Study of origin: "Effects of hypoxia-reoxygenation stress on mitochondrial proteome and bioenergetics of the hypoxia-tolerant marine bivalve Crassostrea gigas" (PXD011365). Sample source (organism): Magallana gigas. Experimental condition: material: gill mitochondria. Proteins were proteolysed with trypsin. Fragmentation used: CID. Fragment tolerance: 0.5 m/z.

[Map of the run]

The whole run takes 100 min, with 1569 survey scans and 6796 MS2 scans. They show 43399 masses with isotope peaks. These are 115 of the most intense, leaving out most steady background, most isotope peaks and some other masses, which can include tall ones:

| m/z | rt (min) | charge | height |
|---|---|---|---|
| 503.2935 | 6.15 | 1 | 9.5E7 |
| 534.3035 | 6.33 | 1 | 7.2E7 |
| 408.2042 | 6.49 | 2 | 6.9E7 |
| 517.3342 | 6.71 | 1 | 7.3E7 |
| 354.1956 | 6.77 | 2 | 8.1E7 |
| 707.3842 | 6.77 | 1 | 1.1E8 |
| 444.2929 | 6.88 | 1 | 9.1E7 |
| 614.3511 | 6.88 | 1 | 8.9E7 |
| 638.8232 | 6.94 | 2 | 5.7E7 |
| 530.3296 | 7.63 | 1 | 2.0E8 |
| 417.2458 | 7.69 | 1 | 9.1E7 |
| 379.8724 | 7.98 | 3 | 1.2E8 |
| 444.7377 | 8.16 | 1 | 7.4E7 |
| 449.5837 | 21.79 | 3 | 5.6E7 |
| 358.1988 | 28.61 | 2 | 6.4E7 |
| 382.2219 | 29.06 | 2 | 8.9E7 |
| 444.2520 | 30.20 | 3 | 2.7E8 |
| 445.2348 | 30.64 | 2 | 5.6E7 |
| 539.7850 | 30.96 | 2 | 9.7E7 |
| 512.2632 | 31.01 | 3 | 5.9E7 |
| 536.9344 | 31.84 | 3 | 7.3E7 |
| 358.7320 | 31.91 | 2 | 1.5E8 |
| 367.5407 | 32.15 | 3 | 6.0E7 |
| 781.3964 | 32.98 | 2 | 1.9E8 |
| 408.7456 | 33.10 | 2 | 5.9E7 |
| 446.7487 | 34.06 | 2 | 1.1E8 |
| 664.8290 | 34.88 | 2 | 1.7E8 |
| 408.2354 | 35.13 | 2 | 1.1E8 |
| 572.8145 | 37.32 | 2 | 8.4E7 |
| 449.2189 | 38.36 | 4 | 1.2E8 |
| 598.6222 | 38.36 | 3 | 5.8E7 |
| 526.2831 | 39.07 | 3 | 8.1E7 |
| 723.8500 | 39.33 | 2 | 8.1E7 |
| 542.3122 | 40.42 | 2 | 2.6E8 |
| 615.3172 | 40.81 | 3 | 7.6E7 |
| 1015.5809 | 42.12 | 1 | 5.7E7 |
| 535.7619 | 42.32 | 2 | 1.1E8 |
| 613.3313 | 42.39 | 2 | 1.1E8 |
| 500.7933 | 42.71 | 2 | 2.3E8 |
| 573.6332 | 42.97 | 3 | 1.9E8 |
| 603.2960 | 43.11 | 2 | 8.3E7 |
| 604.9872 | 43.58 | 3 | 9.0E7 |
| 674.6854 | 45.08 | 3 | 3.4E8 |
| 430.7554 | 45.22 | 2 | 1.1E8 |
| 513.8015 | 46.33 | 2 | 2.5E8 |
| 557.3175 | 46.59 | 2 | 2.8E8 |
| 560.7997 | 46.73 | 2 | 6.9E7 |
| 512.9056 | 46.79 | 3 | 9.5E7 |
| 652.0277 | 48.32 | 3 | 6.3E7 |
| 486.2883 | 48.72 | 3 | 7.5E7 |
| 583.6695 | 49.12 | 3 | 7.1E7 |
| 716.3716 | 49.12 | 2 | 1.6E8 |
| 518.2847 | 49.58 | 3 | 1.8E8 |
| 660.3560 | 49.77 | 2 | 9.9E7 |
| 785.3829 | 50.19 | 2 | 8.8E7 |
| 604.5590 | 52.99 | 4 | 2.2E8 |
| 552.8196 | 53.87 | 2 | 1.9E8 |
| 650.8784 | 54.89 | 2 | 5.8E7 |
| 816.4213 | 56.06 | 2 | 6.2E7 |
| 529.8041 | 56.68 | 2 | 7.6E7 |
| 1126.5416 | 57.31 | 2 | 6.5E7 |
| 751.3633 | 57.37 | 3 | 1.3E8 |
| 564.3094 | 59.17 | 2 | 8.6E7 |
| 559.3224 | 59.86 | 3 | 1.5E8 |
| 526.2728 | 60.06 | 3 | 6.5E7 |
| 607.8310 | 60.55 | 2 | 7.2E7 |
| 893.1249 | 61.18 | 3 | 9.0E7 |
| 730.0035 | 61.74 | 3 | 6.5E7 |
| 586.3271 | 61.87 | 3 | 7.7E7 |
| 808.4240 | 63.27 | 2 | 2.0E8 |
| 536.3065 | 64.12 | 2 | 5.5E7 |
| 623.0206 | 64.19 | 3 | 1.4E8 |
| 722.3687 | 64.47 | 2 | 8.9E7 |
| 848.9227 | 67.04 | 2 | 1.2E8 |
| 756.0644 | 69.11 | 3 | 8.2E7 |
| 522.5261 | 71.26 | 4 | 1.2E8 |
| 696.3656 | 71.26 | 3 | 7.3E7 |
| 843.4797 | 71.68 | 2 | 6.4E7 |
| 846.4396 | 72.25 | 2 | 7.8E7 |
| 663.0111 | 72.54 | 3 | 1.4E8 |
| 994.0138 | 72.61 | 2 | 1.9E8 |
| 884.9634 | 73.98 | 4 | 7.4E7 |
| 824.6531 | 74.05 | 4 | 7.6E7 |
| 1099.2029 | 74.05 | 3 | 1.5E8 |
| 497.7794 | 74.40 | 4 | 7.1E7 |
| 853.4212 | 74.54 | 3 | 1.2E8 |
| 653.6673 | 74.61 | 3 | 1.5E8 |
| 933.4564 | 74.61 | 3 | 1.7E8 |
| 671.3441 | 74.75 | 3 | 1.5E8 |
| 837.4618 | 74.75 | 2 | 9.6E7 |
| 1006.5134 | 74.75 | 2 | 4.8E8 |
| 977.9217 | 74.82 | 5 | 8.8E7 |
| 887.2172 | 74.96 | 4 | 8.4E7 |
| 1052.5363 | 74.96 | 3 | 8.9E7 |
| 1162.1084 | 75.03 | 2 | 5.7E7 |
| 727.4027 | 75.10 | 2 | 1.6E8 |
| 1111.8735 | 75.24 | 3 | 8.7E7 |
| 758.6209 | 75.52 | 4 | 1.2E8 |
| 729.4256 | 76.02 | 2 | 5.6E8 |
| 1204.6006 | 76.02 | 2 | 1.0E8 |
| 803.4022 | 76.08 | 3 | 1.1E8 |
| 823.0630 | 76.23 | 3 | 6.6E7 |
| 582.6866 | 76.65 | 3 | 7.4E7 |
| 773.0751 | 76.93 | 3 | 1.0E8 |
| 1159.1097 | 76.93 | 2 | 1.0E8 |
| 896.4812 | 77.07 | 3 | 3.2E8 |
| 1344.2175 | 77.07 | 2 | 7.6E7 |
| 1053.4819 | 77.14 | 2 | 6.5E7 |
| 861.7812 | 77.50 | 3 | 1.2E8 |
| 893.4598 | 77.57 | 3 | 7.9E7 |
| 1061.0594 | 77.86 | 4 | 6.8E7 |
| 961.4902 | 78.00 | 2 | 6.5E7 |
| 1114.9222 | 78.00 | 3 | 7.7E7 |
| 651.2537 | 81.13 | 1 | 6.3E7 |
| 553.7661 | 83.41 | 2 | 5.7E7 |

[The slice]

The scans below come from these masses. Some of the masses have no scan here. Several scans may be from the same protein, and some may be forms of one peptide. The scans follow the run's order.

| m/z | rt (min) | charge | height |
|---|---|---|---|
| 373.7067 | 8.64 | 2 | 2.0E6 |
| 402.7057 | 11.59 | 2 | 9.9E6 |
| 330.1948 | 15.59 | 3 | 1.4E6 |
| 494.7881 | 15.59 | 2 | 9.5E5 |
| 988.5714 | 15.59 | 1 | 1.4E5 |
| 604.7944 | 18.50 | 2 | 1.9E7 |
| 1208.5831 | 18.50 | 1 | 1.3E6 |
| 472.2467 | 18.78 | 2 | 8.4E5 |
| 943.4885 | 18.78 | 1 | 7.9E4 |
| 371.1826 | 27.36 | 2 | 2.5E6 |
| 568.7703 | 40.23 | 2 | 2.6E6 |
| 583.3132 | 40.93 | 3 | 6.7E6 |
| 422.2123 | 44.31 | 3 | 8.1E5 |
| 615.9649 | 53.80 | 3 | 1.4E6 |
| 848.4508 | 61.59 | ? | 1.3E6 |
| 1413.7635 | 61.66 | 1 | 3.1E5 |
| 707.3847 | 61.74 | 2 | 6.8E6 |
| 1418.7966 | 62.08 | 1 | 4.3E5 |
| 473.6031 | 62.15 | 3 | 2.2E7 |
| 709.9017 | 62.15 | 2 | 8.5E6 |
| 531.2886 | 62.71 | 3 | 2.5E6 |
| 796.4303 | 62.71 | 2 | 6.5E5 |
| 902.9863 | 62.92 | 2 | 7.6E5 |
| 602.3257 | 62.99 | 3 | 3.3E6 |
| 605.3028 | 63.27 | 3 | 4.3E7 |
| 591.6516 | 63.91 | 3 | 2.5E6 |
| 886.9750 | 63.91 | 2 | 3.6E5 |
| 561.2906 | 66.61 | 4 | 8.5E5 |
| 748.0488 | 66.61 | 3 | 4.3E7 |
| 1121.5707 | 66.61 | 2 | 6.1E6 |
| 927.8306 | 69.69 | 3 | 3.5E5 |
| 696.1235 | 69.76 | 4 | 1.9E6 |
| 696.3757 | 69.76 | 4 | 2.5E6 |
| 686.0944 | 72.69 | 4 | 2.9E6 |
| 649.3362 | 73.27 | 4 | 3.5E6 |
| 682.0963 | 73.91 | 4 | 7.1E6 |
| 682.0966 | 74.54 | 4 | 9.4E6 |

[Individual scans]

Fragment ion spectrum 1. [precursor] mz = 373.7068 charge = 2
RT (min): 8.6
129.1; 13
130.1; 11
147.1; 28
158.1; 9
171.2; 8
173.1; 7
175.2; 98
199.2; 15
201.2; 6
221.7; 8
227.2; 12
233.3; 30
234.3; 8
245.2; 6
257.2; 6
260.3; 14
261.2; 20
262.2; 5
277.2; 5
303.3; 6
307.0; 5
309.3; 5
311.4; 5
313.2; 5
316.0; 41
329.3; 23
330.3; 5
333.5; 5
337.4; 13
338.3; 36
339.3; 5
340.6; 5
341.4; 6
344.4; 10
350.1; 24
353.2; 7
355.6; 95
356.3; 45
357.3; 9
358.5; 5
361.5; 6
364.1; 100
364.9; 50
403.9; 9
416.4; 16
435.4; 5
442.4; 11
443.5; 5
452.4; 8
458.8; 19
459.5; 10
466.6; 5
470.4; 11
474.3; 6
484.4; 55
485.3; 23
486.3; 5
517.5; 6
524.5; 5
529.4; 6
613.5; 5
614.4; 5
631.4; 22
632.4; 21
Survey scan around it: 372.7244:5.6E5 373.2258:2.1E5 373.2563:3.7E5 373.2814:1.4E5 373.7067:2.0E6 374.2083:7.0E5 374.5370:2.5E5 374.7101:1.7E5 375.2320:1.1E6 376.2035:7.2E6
Leading candidate: none found

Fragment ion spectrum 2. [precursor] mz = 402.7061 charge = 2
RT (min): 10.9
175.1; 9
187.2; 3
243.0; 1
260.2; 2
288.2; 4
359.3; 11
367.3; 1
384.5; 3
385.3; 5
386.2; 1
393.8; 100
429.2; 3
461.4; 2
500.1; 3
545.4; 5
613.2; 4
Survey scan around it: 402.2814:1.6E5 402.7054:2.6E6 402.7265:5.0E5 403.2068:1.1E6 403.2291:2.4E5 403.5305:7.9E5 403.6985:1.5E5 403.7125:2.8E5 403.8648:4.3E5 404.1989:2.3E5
Leading candidate: QMGEALR
Chance of being right: 99%
Competing matches: -
Protein: aldehyde dehydrogenase (NAD(+)) (CGI_10015523, K1RNB6, Magallana gigas)
Fragment assignments:
| m/z | ion |
|---|---|
| 175.1 | y1+ |
| 260.2 | b2+ |
| 288.2 | y2+ |
| 359.3 | y3+ |
| 393.8 | prec-H2O++ |
| 429.2 | b4-NH3+ |
| 500.1 | b5-NH3+ |
| 545.4 | y5+ |
| 613.2 | b6-NH3+ |

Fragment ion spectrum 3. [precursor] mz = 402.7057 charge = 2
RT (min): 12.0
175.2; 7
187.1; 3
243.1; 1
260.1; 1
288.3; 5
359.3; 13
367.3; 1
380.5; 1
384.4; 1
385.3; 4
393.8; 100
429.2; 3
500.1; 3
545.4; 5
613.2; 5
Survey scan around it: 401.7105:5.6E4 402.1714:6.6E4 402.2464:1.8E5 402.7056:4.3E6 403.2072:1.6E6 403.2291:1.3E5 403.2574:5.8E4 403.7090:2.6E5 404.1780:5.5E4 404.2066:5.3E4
Same precursor as scan 2. The peaks in common include scan 2's y1+, y2+, y3+ and y5+.
Leading candidate: QMGEALR
Chance of being right: 98%
Competing matches: -
Protein: aldehyde dehydrogenase (NAD(+)) (CGI_10015523, K1RNB6, Magallana gigas)
Fragment assignments:
| m/z | ion |
|---|---|
| 175.2 | y1+ |
| 288.3 | y2+ |
| 359.3 | y3+ |
| 393.8 | prec-H2O++ |
| 429.2 | b4-NH3+ |
| 500.1 | b5-NH3+ |
| 545.4 | y5+ |
| 613.2 | b6-NH3+ |

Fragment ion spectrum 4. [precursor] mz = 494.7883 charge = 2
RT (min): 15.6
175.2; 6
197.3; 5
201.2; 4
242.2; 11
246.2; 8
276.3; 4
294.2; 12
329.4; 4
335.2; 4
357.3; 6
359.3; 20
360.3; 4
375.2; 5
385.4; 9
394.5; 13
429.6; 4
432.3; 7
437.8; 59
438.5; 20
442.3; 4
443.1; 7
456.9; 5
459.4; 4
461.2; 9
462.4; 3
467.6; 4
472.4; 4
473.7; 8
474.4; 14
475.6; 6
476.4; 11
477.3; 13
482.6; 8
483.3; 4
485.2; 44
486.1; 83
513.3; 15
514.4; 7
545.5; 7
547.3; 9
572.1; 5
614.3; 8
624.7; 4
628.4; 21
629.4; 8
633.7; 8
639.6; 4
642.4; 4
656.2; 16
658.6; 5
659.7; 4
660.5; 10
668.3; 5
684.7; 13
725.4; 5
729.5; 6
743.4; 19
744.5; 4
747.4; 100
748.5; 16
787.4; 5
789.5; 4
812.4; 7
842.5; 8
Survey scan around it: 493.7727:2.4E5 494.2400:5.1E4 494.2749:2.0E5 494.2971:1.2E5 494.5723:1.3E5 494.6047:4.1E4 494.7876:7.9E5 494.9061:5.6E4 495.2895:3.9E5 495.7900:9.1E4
Leading candidate: IKSLGDEVK
Chance of being right: 99%
Competing matches: -
Protein: PDZ domain-containing protein (A0A8W8MQE5, Magallana gigas)
Fragment assignments:
| m/z | ion |
|---|---|
| 242.2 | b2+ |
| 246.2 | y2+ |
| 357.3 | y3-H2O+ |
| 375.2 | y3+ |
| 438.5 | y8++ |
| 442.3 | b4+ |
| 486.1 | prec-H2O++ |
| 547.3 | y5+ |
| 614.3 | b6+ |
| 642.4 | y6-H2O+ |
| 660.5 | y6+ |
| 725.4 | b7-H2O+ |
| 729.5 | y7-H2O+ |
| 743.4 | b7+ |
| 744.5 | b7+ iso1 |
| 747.4 | y7+ |
| 748.5 | y7+ iso1 |
| 842.5 | b8+ |

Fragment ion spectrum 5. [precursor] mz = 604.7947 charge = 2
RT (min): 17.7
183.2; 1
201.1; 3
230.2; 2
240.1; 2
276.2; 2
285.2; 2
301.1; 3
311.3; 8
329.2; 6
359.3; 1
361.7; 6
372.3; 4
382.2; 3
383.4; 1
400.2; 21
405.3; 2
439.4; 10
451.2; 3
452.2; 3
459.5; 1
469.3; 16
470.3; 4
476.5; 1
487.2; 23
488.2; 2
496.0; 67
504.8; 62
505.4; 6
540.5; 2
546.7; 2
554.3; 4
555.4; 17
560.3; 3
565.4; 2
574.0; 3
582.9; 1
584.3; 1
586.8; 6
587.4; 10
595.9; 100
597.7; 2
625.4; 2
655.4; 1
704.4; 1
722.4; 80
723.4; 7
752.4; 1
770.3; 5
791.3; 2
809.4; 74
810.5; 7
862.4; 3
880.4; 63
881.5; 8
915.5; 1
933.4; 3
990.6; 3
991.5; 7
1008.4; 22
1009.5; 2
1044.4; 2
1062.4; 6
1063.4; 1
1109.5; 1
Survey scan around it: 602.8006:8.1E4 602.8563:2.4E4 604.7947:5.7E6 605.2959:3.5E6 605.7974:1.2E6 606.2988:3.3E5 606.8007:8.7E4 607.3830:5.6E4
Leading candidate: VTQASPADYEK
Chance of being right: 99%
Competing matches: -
Protein: aldehyde dehydrogenase (NAD(+)) (CGI_10015523, K1RNB6, Magallana gigas)
Fragment assignments:
| m/z | ion |
|---|---|
| 201.1 | b2+ |
| 301.1 | a3+ |
| 311.3 | b3-H2O+ |
| 329.2 | b3+ |
| 361.7 | y6++ |
| 372.3 | a4+ |
| 382.2 | b4-H2O+ |
| 400.2 | b4+ |
| 439.4 | y3+ |
| 469.3 | b5-H2O+ |
| 487.2 | b5+ |
| 488.2 | b5+ iso1 |
| 496.0 | y9-H2O++ |
| 504.8 | y9++ |
| 554.3 | y4+ |
| 555.4 | y10++ |
| 595.9 | prec-H2O++ |
| 655.4 | b7+ |
| 722.4 | y6+ |
| 723.4 | y6+ iso1 |
| 770.3 | b8+ |
| 809.4 | y7+ |
| 810.5 | y7+ iso1 |
| 862.4 | y8-H2O+ |
| 880.4 | y8+ |
| 881.5 | y8+ iso1 |
| 933.4 | b9+ |
| 990.6 | y9-H2O+ |
| 991.5 | y9-NH3+ |
| 1008.4 | y9+ |
| 1009.5 | y9+ iso1 |
| 1062.4 | b10+ |
| 1063.4 | b10+ iso1 |

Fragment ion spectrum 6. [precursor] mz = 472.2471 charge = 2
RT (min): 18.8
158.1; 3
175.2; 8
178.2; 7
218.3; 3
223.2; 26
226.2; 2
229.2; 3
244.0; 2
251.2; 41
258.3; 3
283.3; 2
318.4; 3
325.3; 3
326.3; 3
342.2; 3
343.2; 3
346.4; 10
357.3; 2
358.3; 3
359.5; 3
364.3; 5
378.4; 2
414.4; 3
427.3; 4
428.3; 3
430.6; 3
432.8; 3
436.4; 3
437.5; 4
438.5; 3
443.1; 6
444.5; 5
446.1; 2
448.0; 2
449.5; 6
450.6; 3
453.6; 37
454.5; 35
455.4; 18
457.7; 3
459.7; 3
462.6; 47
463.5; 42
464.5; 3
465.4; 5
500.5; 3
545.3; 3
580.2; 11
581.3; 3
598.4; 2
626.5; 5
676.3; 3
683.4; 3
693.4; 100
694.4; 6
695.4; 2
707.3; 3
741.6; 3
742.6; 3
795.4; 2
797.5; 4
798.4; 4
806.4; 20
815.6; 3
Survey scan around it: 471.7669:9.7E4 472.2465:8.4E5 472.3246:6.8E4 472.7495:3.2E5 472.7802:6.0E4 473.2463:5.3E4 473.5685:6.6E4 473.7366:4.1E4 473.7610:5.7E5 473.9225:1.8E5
Leading candidate: HIIMMGNK
Chance of being right: 99%
Competing matches: -
Protein: Medium-chain acyl-CoA ligase ACSF2, mitochondrial (CGI_10015331, K1R4C4, Magallana gigas)
Fragment assignments:
| m/z | ion |
|---|---|
| 223.2 | a2+ |
| 251.2 | b2+ |
| 318.4 | y3+ |
| 346.4 | b3-H2O+ |
| 364.3 | b3+ |
| 580.2 | y5+ |
| 581.3 | y5+ iso1 |
| 626.5 | b5+ |
| 676.3 | y6-NH3+ |
| 683.4 | b6+ |
| 693.4 | y6+ |
| 694.4 | y6+ iso1 |
| 797.5 | b7+ |
| 806.4 | y7+ |

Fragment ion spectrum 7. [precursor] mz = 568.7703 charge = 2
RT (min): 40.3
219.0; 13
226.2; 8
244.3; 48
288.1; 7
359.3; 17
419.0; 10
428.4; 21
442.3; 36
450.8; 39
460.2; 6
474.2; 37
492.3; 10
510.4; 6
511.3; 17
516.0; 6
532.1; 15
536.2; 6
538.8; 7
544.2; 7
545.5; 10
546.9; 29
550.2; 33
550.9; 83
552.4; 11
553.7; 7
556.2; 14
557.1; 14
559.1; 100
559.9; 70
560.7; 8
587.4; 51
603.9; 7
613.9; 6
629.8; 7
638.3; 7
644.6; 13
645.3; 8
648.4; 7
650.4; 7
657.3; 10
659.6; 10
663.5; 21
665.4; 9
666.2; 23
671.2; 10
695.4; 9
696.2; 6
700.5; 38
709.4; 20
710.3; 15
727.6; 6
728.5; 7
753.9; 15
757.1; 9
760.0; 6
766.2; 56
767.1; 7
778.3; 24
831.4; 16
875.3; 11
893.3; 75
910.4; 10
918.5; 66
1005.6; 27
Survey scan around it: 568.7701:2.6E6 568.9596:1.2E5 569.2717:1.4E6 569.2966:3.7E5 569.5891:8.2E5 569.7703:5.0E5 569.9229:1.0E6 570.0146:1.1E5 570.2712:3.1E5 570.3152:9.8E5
Leading candidate: MSSMLIDDPK
Chance of being right: 99%
Competing matches: -
Protein: aldehyde dehydrogenase (NAD(+)) (CGI_10015523, K1RNB6, Magallana gigas)
Fragment assignments:
| m/z | ion |
|---|---|
| 219.0 | b2+ |
| 226.2 | y2-H2O+ |
| 244.3 | y2+ |
| 288.1 | b3-H2O+ |
| 359.3 | y3+ |
| 474.2 | y4+ |
| 532.1 | b5-H2O+ |
| 550.2 | b5+ |
| 587.4 | y5+ |
| 645.3 | b6-H2O+ |
| 663.5 | b6+ |
| 700.5 | y6+ |
| 778.3 | b7+ |
| 831.4 | y7+ |
| 875.3 | b8-H2O+ |
| 893.3 | b8+ |
| 918.5 | y8+ |
| 1005.6 | y9+ |

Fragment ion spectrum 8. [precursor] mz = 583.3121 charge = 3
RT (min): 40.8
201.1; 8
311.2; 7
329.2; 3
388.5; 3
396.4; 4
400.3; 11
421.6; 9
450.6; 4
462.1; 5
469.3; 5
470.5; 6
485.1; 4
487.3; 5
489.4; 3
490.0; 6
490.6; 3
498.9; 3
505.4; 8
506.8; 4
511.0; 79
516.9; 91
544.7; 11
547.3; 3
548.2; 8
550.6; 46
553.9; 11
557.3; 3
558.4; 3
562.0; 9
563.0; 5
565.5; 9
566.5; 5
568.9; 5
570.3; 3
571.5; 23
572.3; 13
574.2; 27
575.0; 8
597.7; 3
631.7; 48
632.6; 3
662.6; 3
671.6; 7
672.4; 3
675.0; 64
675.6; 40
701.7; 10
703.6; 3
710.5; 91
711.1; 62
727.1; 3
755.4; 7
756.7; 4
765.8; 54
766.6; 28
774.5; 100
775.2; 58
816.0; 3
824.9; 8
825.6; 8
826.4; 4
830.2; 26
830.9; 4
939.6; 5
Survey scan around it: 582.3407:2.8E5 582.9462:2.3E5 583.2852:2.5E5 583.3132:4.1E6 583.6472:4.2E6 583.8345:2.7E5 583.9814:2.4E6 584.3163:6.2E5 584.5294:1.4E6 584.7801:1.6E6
Against scan 5, the neutral mass is about 539.34 Da heavier. The peaks in common include scan 5's b3+ and b4+. Moved by the same mass, divided by the ion's charge: that scan's y9++ to 774.5 (y15++ here), y10++ to 824.9 (y16++ here).
Leading candidate: VTQASPADYEKAVVAAK
Chance of being right: 99%
Competing matches: -
Protein: aldehyde dehydrogenase (NAD(+)) (CGI_10015523, K1RNB6, Magallana gigas)
Fragment assignments:
| m/z | ion |
|---|---|
| 311.2 | b3-H2O+ |
| 329.2 | b3+ |
| 400.3 | b4+ |
| 421.6 | y12+++ |
| 490.0 | y9++ |
| 516.9 | y15+++ |
| 547.3 | y10++ |
| 550.6 | y16+++ |
| 574.2 | y11-H2O++ or y11-NH3++ |
| 631.7 | y12++ or b12++ |
| 675.0 | y13++ |
| 701.7 | y14-H2O++ or y14-NH3++ |
| 710.5 | y14++ |
| 765.8 | b15++ |
| 774.5 | y15++ |
| 824.9 | y16++ |

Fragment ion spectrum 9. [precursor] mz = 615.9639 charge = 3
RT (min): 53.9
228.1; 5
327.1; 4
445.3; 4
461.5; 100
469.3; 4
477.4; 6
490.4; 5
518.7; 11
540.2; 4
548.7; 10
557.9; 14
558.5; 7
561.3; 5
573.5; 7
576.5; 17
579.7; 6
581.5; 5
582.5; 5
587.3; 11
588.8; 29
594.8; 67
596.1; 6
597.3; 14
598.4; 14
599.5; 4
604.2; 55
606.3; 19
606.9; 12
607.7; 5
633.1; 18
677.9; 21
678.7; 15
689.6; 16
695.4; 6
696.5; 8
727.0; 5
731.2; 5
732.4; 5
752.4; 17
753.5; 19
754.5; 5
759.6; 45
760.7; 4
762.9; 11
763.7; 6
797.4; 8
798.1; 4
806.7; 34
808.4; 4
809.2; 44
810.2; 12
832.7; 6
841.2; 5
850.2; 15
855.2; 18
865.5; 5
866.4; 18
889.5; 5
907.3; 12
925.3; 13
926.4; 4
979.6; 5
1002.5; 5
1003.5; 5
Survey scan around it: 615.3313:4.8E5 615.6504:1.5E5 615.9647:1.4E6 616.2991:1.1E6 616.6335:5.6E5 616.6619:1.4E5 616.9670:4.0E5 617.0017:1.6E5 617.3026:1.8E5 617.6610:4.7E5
Leading candidate: M[Oxidation]SSM[Oxidation]LIDDPKYSWLK
Chance of being right: 99%
Competing matches: -
Protein: aldehyde dehydrogenase (NAD(+)) (CGI_10015523, K1RNB6, Magallana gigas)
Fragment assignments:
| m/z | ion |
|---|---|
| 461.5 | y7++ |
| 469.3 | b4+ |
| 518.7 | y8++ |
| 576.5 | y9++ |
| 633.1 | y10++ |
| 689.6 | y11++ |
| 695.4 | b6+ |
| 696.5 | y5+ |
| 762.9 | y12++ |
| 797.4 | y13-H2O++ |
| 806.7 | y13++ |
| 850.2 | y14++ or b14++ |
| 907.3 | b8-H2O+ |
| 925.3 | b8+ |
| 926.4 | b8+ iso1 |

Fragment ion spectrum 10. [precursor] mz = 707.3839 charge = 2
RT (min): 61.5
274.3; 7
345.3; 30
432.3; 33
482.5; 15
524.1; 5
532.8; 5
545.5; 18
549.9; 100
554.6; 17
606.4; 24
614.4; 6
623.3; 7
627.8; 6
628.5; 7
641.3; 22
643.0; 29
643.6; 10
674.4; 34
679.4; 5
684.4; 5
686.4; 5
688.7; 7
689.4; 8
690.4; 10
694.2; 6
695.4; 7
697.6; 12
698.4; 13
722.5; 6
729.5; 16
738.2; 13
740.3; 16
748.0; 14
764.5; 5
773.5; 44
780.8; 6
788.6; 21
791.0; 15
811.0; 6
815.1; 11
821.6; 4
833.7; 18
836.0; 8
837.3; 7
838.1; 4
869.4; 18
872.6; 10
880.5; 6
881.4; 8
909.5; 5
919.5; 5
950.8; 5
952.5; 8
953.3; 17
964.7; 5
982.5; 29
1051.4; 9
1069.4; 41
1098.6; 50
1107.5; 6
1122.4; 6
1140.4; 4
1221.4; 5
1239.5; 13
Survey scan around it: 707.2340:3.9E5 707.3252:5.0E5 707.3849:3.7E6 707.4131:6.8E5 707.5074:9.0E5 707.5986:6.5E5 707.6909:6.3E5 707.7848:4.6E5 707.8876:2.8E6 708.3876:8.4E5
Leading candidate: SDLPEVVELSAVR
Chance of being right: 99%
Competing matches: -
Protein: PDZ domain-containing protein (A0A8W8MQE5, Magallana gigas)
Fragment assignments:
| m/z | ion |
|---|---|
| 274.3 | y2+ |
| 345.3 | y3+ |
| 432.3 | y4+ |
| 524.1 | b5-H2O+ |
| 545.5 | y5+ |
| 549.9 | y10++ |
| 606.4 | y11++ |
| 623.3 | b6-H2O+ |
| 641.3 | b6+ |
| 674.4 | y6+ |
| 698.4 | prec-H2O++ |
| 722.5 | b7-H2O+ |
| 740.3 | b7+ |
| 773.5 | y7+ |
| 869.4 | b8+ |
| 872.6 | y8+ |
| 964.7 | b9-H2O+ |
| 982.5 | b9+ |
| 1051.4 | b10-H2O+ |
| 1069.4 | b10+ |
| 1098.6 | y10+ |
| 1239.5 | b12+ |

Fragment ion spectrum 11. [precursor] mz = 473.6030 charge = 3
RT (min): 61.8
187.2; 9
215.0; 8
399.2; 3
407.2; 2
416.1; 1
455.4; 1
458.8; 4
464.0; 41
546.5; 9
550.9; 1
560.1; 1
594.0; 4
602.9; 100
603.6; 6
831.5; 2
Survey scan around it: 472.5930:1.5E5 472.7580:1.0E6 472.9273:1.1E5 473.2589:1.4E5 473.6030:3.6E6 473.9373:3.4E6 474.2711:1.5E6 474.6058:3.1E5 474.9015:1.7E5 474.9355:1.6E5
Leading candidate: TLLGKLESLEMGK
Chance of being right: 90%
Competing matches: -
Protein: aldehyde dehydrogenase (NAD(+)) (CGI_10015523, K1RNB6, Magallana gigas)
Fragment assignments:
| m/z | ion |
|---|---|
| 187.2 | a2+ or y2-NH3+ |
| 215.0 | b2+ |
| 464.0 | y4+ |
| 546.5 | y10++ |
| 594.0 | y11-H2O++ |
| 602.9 | y11++ |

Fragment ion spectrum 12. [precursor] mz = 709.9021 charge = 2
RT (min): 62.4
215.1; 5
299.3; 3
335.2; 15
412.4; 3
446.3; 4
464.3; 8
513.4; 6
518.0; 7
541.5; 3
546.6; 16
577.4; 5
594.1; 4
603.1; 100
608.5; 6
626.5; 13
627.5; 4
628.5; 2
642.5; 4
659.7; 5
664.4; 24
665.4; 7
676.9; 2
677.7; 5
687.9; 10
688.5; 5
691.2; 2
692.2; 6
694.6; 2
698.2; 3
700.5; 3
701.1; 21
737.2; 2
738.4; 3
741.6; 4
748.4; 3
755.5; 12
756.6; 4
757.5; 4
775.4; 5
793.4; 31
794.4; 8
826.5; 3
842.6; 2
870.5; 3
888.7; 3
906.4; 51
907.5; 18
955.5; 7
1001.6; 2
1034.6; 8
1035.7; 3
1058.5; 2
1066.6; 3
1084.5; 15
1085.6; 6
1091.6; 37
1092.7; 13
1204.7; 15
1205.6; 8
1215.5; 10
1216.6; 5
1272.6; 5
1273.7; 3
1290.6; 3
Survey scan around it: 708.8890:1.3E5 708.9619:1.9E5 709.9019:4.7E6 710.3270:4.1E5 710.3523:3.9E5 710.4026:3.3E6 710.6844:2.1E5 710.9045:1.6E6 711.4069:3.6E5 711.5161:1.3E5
The same neutral mass as scan 11, at another charge. Shared peaks include scan 11's b2+, y4+, y10++ and y11++.
Leading candidate: TLLGKLESLEMGK
Chance of being right: 99%
Competing matches: -
Protein: aldehyde dehydrogenase (NAD(+)) (CGI_10015523, K1RNB6, Magallana gigas)
Fragment assignments:
| m/z | ion |
|---|---|
| 215.1 | b2+ |
| 335.2 | y3+ |
| 446.3 | y4-H2O+ |
| 464.3 | y4+ |
| 513.4 | b5+ |
| 546.6 | y10++ |
| 577.4 | y5+ |
| 603.1 | y11++ |
| 608.5 | b6-H2O+ |
| 626.5 | b6+ |
| 627.5 | b6+ iso1 |
| 664.4 | y6+ |
| 665.4 | y6+ iso1 |
| 701.1 | prec-H2O++ |
| 738.4 | b7-NH3+ |
| 755.5 | b7+ |
| 756.6 | b7+ iso1 |
| 775.4 | y7-H2O+ |
| 793.4 | y7+ |
| 794.4 | y7+ iso1 |
| 842.6 | b8+ |
| 906.4 | y8+ |
| 907.5 | y8+ iso1 |
| 955.5 | b9+ |
| 1034.6 | y9+ |
| 1035.7 | y9+ iso1 |
| 1066.6 | b10-H2O+ |
| 1084.5 | b10+ |
| 1085.6 | b10+ iso1 |
| 1091.6 | y10+ |
| 1092.7 | y10+ iso1 |
| 1204.7 | y11+ |
| 1205.6 | y11+ iso1 |
| 1215.5 | b11+ |
| 1216.6 | b11+ iso1 |
| 1272.6 | b12+ |
| 1273.7 | b12+ iso1 |

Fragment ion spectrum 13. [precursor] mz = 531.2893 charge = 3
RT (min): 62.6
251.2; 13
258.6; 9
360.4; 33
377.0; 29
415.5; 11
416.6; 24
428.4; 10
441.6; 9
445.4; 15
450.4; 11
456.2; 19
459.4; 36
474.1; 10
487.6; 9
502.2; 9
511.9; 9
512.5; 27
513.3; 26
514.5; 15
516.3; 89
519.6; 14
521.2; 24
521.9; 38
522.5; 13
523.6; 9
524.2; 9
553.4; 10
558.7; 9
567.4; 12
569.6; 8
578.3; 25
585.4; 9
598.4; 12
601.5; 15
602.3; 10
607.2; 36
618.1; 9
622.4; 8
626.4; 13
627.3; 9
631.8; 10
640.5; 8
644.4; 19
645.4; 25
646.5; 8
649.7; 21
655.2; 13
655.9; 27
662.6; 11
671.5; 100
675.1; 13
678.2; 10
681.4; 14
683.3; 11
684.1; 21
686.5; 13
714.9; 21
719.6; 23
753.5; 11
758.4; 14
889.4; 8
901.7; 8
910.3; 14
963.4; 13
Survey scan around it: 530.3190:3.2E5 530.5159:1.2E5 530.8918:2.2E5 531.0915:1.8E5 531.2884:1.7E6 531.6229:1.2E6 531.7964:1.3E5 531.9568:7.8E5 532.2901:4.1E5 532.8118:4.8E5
Leading candidate: YSWLKDLGLGPTNK
Chance of being right: 99%
Competing matches: -
Protein: aldehyde dehydrogenase (NAD(+)) (CGI_10015523, K1RNB6, Magallana gigas)
Fragment assignments:
| m/z | ion |
|---|---|
| 251.2 | b2+ |
| 459.4 | y4+ |
| 516.3 | y5+ |
| 521.9 | y10++ |
| 567.4 | b10++ |
| 578.3 | y11++ |
| 607.2 | b11-H2O++ or b11-NH3++ |
| 671.5 | y12++ |
| 678.2 | b5+ |
| 686.5 | y7+ |
| 963.4 | b8+ |

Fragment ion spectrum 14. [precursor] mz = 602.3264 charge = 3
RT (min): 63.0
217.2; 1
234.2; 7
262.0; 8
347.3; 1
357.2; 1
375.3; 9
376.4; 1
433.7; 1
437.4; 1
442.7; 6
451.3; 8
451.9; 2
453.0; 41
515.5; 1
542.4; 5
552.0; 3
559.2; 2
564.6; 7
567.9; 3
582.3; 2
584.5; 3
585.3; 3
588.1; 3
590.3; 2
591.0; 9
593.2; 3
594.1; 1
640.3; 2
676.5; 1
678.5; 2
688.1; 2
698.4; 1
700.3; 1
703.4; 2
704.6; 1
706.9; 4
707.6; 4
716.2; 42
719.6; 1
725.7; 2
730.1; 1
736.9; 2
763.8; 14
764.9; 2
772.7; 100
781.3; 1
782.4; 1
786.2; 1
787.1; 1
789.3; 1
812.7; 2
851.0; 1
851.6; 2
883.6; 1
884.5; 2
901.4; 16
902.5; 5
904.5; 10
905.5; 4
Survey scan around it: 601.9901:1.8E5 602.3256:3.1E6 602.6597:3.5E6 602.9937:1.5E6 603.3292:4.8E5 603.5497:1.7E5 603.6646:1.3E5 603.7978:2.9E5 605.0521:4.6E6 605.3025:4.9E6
Leading candidate: NFLGRDPTPEAFLISK
Chance of being right: 99%
Competing matches: -
Protein: Peptidase M3A/M3B catalytic domain-containing protein (A0A8W8I696, Magallana gigas)
Fragment assignments:
| m/z | ion |
|---|---|
| 234.2 | y2+ |
| 262.0 | b2+ |
| 375.3 | b3+ |
| 376.4 | b3+ iso1 |
| 451.3 | b8++ |
| 453.0 | y8++ |
| 552.0 | y10++ |
| 591.0 | b11-H2O++ |
| 703.4 | b6+ |
| 704.6 | b6+ iso1 |
| 706.9 | y13-H2O++ |
| 716.2 | y13++ |
| 763.8 | y14-NH3++ or y14-H2O++ |
| 772.7 | y14++ |
| 901.4 | b8+ |
| 902.5 | b8+ iso1 |
| 904.5 | y8+ |
| 905.5 | y8+ iso1 |

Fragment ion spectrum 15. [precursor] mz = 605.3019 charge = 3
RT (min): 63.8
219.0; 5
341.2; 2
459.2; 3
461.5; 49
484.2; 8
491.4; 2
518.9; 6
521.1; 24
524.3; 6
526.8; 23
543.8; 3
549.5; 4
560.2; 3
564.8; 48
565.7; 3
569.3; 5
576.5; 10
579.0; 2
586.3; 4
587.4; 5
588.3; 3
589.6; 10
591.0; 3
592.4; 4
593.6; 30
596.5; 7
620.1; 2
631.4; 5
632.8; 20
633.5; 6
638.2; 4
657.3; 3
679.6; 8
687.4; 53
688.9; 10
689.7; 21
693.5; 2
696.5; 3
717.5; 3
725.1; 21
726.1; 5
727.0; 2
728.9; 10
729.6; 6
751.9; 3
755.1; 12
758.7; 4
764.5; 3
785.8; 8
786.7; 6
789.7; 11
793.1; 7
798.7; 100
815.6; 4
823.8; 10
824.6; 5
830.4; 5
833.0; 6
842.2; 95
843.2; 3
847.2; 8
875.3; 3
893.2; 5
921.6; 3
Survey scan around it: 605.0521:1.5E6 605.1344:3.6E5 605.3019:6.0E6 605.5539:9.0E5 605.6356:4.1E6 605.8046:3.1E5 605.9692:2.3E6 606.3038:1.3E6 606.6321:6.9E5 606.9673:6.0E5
Against scan 9, this peptide measures about 31.99 Da lighter. Shared peaks include that scan's y7++, y8++, y9++ and y11++. Shifted by that mass: that scan's b8+ to 893.2.
Leading candidate: MSSMLIDDPKYSWLK
Chance of being right: 99%
Competing matches: -
Protein: aldehyde dehydrogenase (NAD(+)) (CGI_10015523, K1RNB6, Magallana gigas)
Fragment assignments:
| m/z | ion |
|---|---|
| 219.0 | b2+ |
| 461.5 | y7++ |
| 518.9 | y8++ |
| 576.5 | y9++ |
| 689.7 | y11++ |
| 755.1 | y12++ |
| 789.7 | y13-H2O++ |
| 798.7 | y13++ |
| 842.2 | y14++ |
| 893.2 | b8+ |
| 921.6 | y7+ |

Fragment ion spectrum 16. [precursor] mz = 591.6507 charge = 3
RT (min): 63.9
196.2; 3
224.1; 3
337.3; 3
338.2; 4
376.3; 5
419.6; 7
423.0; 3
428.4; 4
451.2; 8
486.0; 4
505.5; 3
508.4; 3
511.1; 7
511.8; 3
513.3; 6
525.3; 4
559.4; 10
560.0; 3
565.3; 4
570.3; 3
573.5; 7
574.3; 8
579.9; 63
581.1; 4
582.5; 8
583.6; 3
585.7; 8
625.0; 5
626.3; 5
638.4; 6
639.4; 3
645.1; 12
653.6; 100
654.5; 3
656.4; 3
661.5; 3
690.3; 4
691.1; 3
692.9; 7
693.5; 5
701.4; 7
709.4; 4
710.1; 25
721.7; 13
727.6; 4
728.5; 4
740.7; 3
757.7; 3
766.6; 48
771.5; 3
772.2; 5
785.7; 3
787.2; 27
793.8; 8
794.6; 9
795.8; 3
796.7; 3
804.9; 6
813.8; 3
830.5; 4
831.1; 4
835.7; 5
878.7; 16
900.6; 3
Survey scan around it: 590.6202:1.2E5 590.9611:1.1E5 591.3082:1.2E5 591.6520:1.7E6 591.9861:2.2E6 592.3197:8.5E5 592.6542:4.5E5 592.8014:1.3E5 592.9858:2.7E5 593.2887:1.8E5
Leading candidate: QILLGMFDQTIHTQK
Chance of being right: 99%
Competing matches: -
Protein: Peptidase M3A/M3B catalytic domain-containing protein (A0A8W8I696, Magallana gigas)
Fragment assignments:
| m/z | ion |
|---|---|
| 337.3 | b3-H2O+ |
| 376.3 | y3+ |
| 428.4 | y7++ |
| 513.3 | y4+ |
| 525.3 | b5+ |
| 559.4 | y9++ |
| 574.3 | b10++ |
| 585.7 | prec-H2O+++ |
| 626.3 | y5+ |
| 638.4 | b6-H2O+ |
| 653.6 | y11++ |
| 656.4 | b6+ |
| 710.1 | y12++ |
| 766.6 | y13++ |

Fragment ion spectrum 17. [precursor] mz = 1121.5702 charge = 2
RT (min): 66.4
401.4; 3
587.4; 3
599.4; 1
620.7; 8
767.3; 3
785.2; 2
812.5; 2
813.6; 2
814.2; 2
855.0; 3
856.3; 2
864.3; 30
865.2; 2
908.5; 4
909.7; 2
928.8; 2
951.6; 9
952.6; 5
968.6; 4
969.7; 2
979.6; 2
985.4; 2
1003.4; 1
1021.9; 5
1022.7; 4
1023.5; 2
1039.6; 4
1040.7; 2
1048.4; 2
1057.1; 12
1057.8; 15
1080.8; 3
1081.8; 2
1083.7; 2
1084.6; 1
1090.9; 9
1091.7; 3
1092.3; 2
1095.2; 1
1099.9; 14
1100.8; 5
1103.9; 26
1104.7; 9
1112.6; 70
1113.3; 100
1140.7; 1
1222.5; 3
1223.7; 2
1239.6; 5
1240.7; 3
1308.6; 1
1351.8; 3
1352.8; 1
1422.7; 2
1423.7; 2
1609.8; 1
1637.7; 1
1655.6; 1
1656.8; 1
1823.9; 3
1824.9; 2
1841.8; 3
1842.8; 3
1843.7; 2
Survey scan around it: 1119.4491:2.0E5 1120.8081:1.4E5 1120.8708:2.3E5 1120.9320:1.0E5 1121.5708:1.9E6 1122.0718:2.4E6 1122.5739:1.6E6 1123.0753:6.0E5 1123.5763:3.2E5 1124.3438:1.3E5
Leading candidate: EAWETWAEVTAPQRGEILR
Chance of being right: 99%
Competing matches: -
Protein: a variant or close relative of aldehyde dehydrogenase (NAD(+)) (CGI_10015523, K1RNB6, Magallana gigas)
Fragment assignments:
| m/z | ion |
|---|---|
| 401.4 | y3+ |
| 587.4 | y5+ |
| 620.7 | y11++ |
| 813.6 | y14++ |
| 855.0 | y15-H2O++ |
| 856.3 | b7-H2O+ |
| 864.3 | y15++ |
| 951.6 | y8-NH3+ |
| 952.6 | y8-NH3+ iso1 |
| 968.6 | y8+ |
| 969.7 | y8+ iso1 |
| 985.4 | b8-H2O+ |
| 1003.4 | b8+ |
| 1039.6 | y9+ |
| 1040.7 | y9+ iso1 |
| 1057.1 | y18++ |
| 1112.6 | prec-H2O++ |
| 1239.6 | y11+ |
| 1240.7 | y11+ iso1 |
| 1351.8 | y12-NH3+ |
| 1352.8 | y12-NH3+ iso1 |
| 1422.7 | y13-NH3+ |
| 1423.7 | y13-NH3+ iso1 |
| 1823.9 | b16-H2O+ |
| 1841.8 | b16+ |
| 1842.8 | b16+ iso1 |

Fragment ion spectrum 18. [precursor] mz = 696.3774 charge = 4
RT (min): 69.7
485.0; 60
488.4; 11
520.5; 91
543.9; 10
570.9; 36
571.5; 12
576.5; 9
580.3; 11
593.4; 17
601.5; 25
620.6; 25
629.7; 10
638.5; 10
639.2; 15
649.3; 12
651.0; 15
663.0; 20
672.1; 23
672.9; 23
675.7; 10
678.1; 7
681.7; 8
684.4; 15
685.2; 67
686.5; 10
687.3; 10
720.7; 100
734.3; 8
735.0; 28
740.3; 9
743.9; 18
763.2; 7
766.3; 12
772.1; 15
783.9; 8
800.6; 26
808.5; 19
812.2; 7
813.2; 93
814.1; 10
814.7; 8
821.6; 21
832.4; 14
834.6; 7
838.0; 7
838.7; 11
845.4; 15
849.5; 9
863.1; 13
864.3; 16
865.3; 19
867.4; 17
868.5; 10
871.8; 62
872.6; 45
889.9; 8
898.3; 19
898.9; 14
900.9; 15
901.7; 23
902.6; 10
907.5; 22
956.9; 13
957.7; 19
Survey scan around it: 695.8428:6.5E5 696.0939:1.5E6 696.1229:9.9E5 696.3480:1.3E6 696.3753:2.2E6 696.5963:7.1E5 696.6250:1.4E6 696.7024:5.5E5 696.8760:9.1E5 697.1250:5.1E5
Leading candidate: AVVAAKEAWETWAEVTAPQRGEILR selected as M+1
Chance of being right: 99%
Competing matches: -
Protein: a variant or close relative of aldehyde dehydrogenase (NAD(+)) (CGI_10015523, K1RNB6, Magallana gigas)
Fragment assignments:
| m/z | ion |
|---|---|
| 485.0 | y8++ |
| 520.5 | y9++ |
| 570.9 | y10++ |
| 672.1 | b12++ |
| 681.7 | y17+++ |
| 685.2 | y12++ |
| 720.7 | y13++ |
| 740.3 | b8+ |
| 772.1 | b14++ |
| 813.2 | y14++ |
| 821.6 | b15++ |
| 871.8 | b16++ or y7+ |
| 907.5 | b17++ |

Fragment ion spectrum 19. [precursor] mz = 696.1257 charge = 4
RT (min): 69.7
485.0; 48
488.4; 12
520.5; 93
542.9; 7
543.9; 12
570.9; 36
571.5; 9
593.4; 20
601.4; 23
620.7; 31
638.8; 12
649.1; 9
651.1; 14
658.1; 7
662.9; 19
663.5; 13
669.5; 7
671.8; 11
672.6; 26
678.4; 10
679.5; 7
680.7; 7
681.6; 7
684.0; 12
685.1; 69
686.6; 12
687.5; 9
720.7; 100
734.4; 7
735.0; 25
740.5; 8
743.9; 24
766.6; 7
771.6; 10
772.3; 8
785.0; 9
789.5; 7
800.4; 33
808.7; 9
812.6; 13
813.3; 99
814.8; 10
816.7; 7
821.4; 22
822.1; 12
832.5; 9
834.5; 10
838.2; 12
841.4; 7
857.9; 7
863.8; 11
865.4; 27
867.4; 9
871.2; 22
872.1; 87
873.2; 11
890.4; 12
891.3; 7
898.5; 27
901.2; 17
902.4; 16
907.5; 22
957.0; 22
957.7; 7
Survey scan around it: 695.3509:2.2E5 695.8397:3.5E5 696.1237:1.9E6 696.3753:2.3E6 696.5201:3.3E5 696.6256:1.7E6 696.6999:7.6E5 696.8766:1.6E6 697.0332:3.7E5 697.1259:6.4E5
Leading candidate: AVVAAKEAWETWAEVTAPQRGEILR
Chance of being right: 99%
Competing matches: -
Protein: a variant or close relative of aldehyde dehydrogenase (NAD(+)) (CGI_10015523, K1RNB6, Magallana gigas)
Fragment assignments:
| m/z | ion |
|---|---|
| 485.0 | y8++ |
| 520.5 | y9++ |
| 570.9 | y10++ |
| 620.7 | y11++ |
| 669.5 | b7+ |
| 671.8 | b12++ |
| 685.1 | y12++ |
| 720.7 | y13++ |
| 740.5 | b8+ |
| 813.3 | y14++ |
| 821.4 | b15++ |
| 872.1 | b16++ |
| 907.5 | b17++ |

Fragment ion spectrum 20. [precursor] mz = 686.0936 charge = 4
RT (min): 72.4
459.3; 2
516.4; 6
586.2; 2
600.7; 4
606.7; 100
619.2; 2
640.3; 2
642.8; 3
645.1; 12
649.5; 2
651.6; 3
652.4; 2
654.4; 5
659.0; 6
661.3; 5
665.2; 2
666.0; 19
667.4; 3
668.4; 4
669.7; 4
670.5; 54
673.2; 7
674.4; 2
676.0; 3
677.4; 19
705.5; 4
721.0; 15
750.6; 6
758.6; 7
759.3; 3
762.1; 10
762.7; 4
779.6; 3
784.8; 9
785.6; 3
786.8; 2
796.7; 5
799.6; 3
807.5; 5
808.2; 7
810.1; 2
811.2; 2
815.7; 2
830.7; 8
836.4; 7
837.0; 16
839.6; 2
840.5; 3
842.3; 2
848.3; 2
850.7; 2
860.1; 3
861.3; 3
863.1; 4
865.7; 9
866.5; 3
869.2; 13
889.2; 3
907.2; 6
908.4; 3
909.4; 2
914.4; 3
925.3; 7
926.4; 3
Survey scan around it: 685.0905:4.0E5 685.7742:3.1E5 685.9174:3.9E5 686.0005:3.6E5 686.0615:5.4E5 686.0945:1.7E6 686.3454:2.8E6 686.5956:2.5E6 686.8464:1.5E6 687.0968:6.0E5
Leading candidate: M[Oxidation]SSM[Oxidation]LIDDPKYSWLKDLGLGPTNK
Chance of being right: 99%
Competing matches: -
Protein: aldehyde dehydrogenase (NAD(+)) (CGI_10015523, K1RNB6, Magallana gigas)
Fragment assignments:
| m/z | ion |
|---|---|
| 459.3 | y4+ |
| 606.7 | y16+++ |
| 645.1 | y17+++ |
| 677.4 | b6-H2O+ or y18-H2O+++ |
| 721.0 | y19+++ |
| 762.1 | b20+++ |
| 784.8 | b13-H2O++ |
| 865.7 | y23+++ or b23+++ |
| 925.3 | b8+ |
| 926.4 | b8+ iso1 |

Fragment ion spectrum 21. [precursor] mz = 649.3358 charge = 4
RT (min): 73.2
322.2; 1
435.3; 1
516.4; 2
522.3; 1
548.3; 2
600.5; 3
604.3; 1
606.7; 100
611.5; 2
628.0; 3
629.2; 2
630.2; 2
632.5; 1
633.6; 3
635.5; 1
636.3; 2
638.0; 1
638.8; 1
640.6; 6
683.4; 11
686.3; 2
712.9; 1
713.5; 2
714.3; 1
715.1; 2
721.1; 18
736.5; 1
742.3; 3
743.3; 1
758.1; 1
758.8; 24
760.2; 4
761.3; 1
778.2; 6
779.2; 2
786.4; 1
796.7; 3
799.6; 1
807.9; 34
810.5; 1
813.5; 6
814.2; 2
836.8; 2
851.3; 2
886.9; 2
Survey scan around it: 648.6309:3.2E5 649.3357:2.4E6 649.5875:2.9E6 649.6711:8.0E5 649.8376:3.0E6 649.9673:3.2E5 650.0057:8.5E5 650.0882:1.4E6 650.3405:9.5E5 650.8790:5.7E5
Relative to scan 20, this peptide measures about 147.03 Da lighter. The peaks in common include scan 20's y16+++ and y19+++. Moved by the same mass: scan 20's b8+ to 778.2 (b7+ here).
Leading candidate: SSM[Oxidation]LIDDPKYSWLKDLGLGPTNK
Chance of being right: 99%
Competing matches: -
Protein: aldehyde dehydrogenase (NAD(+)) (CGI_10015523, K1RNB6, Magallana gigas)
Fragment assignments:
| m/z | ion |
|---|---|
| 548.3 | b5+ |
| 606.7 | y16+++ |
| 683.4 | y18+++ |
| 721.1 | y19+++ |
| 758.8 | y20+++ |
| 760.2 | b7-H2O+ |
| 761.3 | b7-H2O+ iso1 |
| 778.2 | b7+ |
| 779.2 | b7+ iso1 |
| 796.7 | y14++ |
| 807.9 | y21+++ |

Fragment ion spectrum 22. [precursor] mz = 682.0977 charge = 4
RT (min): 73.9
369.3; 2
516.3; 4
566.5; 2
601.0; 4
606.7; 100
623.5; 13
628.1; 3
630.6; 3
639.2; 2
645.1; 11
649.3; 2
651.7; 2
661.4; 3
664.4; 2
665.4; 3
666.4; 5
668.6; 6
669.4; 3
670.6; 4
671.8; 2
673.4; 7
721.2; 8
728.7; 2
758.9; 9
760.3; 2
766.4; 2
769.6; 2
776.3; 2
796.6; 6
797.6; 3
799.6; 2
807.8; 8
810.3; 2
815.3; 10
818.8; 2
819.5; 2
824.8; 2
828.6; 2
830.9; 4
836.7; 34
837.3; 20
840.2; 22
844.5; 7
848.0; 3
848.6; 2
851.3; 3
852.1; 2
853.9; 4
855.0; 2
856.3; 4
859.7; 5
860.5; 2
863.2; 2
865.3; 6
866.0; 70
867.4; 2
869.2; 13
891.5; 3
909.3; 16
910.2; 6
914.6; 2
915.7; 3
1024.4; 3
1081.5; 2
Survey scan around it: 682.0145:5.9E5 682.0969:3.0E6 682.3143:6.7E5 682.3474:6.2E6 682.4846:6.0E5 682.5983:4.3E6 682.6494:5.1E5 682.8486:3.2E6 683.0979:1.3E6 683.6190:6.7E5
Relative to scan 20, the neutral mass is about 15.98 Da lighter. Shared peaks include that scan's y16+++, y17+++ and y19+++.
Leading candidate: M[Oxidation]SSMLIDDPKYSWLKDLGLGPTNK
Chance of being right: 50%
Competing matches: MSSM[Oxidation]LIDDPKYSWLKDLGLGPTNK, 45%
Protein: aldehyde dehydrogenase (NAD(+)) (CGI_10015523, K1RNB6, Magallana gigas)
Fragment assignments, taking the likeliest candidate:
| m/z | ion |
|---|---|
| 516.3 | y5+ |
| 606.7 | y16+++ |
| 645.1 | y17+++ |
| 661.4 | b6-H2O+ |
| 721.2 | y19+++ |
| 758.9 | y20+++ |
| 909.3 | b8+ or y16++ |
| 914.6 | y9+ |

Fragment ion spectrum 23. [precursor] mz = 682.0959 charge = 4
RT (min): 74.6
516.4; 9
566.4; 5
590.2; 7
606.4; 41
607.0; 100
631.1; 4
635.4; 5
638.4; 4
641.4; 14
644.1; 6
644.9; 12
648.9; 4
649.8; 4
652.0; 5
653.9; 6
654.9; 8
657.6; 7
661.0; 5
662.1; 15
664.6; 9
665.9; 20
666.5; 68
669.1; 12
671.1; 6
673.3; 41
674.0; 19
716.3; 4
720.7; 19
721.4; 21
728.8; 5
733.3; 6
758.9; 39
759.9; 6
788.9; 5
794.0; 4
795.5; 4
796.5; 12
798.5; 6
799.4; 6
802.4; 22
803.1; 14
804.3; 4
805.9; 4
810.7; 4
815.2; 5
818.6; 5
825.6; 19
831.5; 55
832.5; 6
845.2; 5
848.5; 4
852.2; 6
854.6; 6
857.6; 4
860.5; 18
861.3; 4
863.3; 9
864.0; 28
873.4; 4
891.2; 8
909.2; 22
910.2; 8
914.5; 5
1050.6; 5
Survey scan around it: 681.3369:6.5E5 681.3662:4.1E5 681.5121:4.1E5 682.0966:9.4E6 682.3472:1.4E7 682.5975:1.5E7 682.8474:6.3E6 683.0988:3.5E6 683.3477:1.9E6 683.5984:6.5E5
Against scan 21, this peptide measures about 131.04 Da heavier. Shared peaks include that scan's y14++, y16+++ and y20+++.
Leading candidate: MSSM[Oxidation]LIDDPKYSWLKDLGLGPTNK
Chance of being right: 65%
Competing matches: M[Oxidation]SSMLIDDPKYSWLKDLGLGPTNK, 30%
Protein: aldehyde dehydrogenase (NAD(+)) (CGI_10015523, K1RNB6, Magallana gigas)
Fragment assignments, taking the likeliest candidate:
| m/z | ion |
|---|---|
| 516.4 | y5+ |
| 566.4 | b5+ |
| 606.4 | y16+++ |
| 644.9 | y17+++ |
| 758.9 | y20+++ |
| 796.5 | y14++ |
| 799.4 | y8+ |
| 860.5 | y15++ or b23+++ |
| 909.2 | y16++ or b8+ |
| 914.5 | y9+ |

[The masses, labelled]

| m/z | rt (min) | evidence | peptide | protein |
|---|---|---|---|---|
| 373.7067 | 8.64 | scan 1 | unknown | - |
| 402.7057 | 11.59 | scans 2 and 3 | QMGEALR | aldehyde dehydrogenase (NAD(+)) (K1RNB6) |
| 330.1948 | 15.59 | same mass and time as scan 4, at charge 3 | IKSLGDEVK | PDZ domain-containing protein (A0A8W8MQE5) |
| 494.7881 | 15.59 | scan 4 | IKSLGDEVK | PDZ domain-containing protein (A0A8W8MQE5) |
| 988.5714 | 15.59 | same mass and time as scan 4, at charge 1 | IKSLGDEVK | PDZ domain-containing protein (A0A8W8MQE5) |
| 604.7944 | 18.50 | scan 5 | VTQASPADYEK | aldehyde dehydrogenase (NAD(+)) (K1RNB6) |
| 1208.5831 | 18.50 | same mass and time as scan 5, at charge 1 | VTQASPADYEK | aldehyde dehydrogenase (NAD(+)) (K1RNB6) |
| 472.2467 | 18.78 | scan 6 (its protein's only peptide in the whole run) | HIIMMGNK | Medium-chain acyl-CoA ligase ACSF2, mitochondrial (K1R4C4) (rests on one peptide) |
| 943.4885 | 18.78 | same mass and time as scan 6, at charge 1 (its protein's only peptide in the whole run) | HIIMMGNK | Medium-chain acyl-CoA ligase ACSF2, mitochondrial (K1R4C4) (rests on one peptide) |
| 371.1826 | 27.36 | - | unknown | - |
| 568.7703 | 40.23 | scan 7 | MSSMLIDDPK | aldehyde dehydrogenase (NAD(+)) (K1RNB6) |
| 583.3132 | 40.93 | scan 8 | VTQASPADYEKAVVAAK | aldehyde dehydrogenase (NAD(+)) (K1RNB6) |
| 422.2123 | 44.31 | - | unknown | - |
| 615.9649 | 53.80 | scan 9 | M[Oxidation]SSM[Oxidation]LIDDPKYSWLK | aldehyde dehydrogenase (NAD(+)) (K1RNB6) |
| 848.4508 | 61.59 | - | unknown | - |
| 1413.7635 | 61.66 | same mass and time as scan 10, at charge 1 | SDLPEVVELSAVR | PDZ domain-containing protein (A0A8W8MQE5) |
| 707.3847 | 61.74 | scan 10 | SDLPEVVELSAVR | PDZ domain-containing protein (A0A8W8MQE5) |
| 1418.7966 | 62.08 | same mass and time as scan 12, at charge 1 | TLLGKLESLEMGK | aldehyde dehydrogenase (NAD(+)) (K1RNB6) |
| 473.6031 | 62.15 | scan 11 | TLLGKLESLEMGK | aldehyde dehydrogenase (NAD(+)) (K1RNB6) |
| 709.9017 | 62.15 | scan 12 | TLLGKLESLEMGK | aldehyde dehydrogenase (NAD(+)) (K1RNB6) |
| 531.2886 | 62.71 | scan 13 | YSWLKDLGLGPTNK | aldehyde dehydrogenase (NAD(+)) (K1RNB6) |
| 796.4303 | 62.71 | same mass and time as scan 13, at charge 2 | YSWLKDLGLGPTNK | aldehyde dehydrogenase (NAD(+)) (K1RNB6) |
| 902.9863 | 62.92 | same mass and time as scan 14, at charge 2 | NFLGRDPTPEAFLISK | Peptidase M3A/M3B catalytic domain-containing protein (A0A8W8I696) |
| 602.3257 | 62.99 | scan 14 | NFLGRDPTPEAFLISK | Peptidase M3A/M3B catalytic domain-containing protein (A0A8W8I696) |
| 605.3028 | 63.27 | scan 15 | MSSMLIDDPKYSWLK | aldehyde dehydrogenase (NAD(+)) (K1RNB6) |
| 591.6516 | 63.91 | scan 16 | QILLGMFDQTIHTQK | Peptidase M3A/M3B catalytic domain-containing protein (A0A8W8I696) |
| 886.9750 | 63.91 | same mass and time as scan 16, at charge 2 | QILLGMFDQTIHTQK | Peptidase M3A/M3B catalytic domain-containing protein (A0A8W8I696) |
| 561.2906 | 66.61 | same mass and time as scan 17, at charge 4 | EAWETWAEVTAPQRGEILR | a variant or close relative of aldehyde dehydrogenase (NAD(+)) (K1RNB6) |
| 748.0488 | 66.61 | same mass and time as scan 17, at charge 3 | EAWETWAEVTAPQRGEILR | a variant or close relative of aldehyde dehydrogenase (NAD(+)) (K1RNB6) |
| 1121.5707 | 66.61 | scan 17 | EAWETWAEVTAPQRGEILR | a variant or close relative of aldehyde dehydrogenase (NAD(+)) (K1RNB6) |
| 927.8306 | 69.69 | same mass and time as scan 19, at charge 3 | AVVAAKEAWETWAEVTAPQRGEILR | a variant or close relative of aldehyde dehydrogenase (NAD(+)) (K1RNB6) |
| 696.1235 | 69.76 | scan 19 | AVVAAKEAWETWAEVTAPQRGEILR | a variant or close relative of aldehyde dehydrogenase (NAD(+)) (K1RNB6) |
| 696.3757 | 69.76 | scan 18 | AVVAAKEAWETWAEVTAPQRGEILR selected as M+1 | a variant or close relative of aldehyde dehydrogenase (NAD(+)) (K1RNB6) |
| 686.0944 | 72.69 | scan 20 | M[Oxidation]SSM[Oxidation]LIDDPKYSWLKDLGLGPTNK | aldehyde dehydrogenase (NAD(+)) (K1RNB6) |
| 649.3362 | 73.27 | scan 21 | SSM[Oxidation]LIDDPKYSWLKDLGLGPTNK | aldehyde dehydrogenase (NAD(+)) (K1RNB6) |
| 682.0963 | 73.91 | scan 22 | M[Oxidation]SSMLIDDPKYSWLKDLGLGPTNK (site uncertain) | aldehyde dehydrogenase (NAD(+)) (K1RNB6) |
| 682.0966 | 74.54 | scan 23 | MSSM[Oxidation]LIDDPKYSWLKDLGLGPTNK (site uncertain) | aldehyde dehydrogenase (NAD(+)) (K1RNB6) |

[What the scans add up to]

- Scans 2, 3, 5, 7, 8, 9, 11, 12, 13, 15, 17, 18, 19, 20, 21, 22 and 23: 11 peptides of aldehyde dehydrogenase (NAD(+)) (CGI_10015523, K1RNB6, Magallana gigas) or of its close relatives.
- Scans 4 and 10: 2 peptides of PDZ domain-containing protein (A0A8W8MQE5, Magallana gigas). These scans cover residues 75-83 and 104-116 of its 413 residues.
- Scans 14 and 16: 2 peptides of Peptidase M3A/M3B catalytic domain-containing protein (A0A8W8I696, Magallana gigas). These scans cover residues 538-552 and 644-659 of its 665 residues.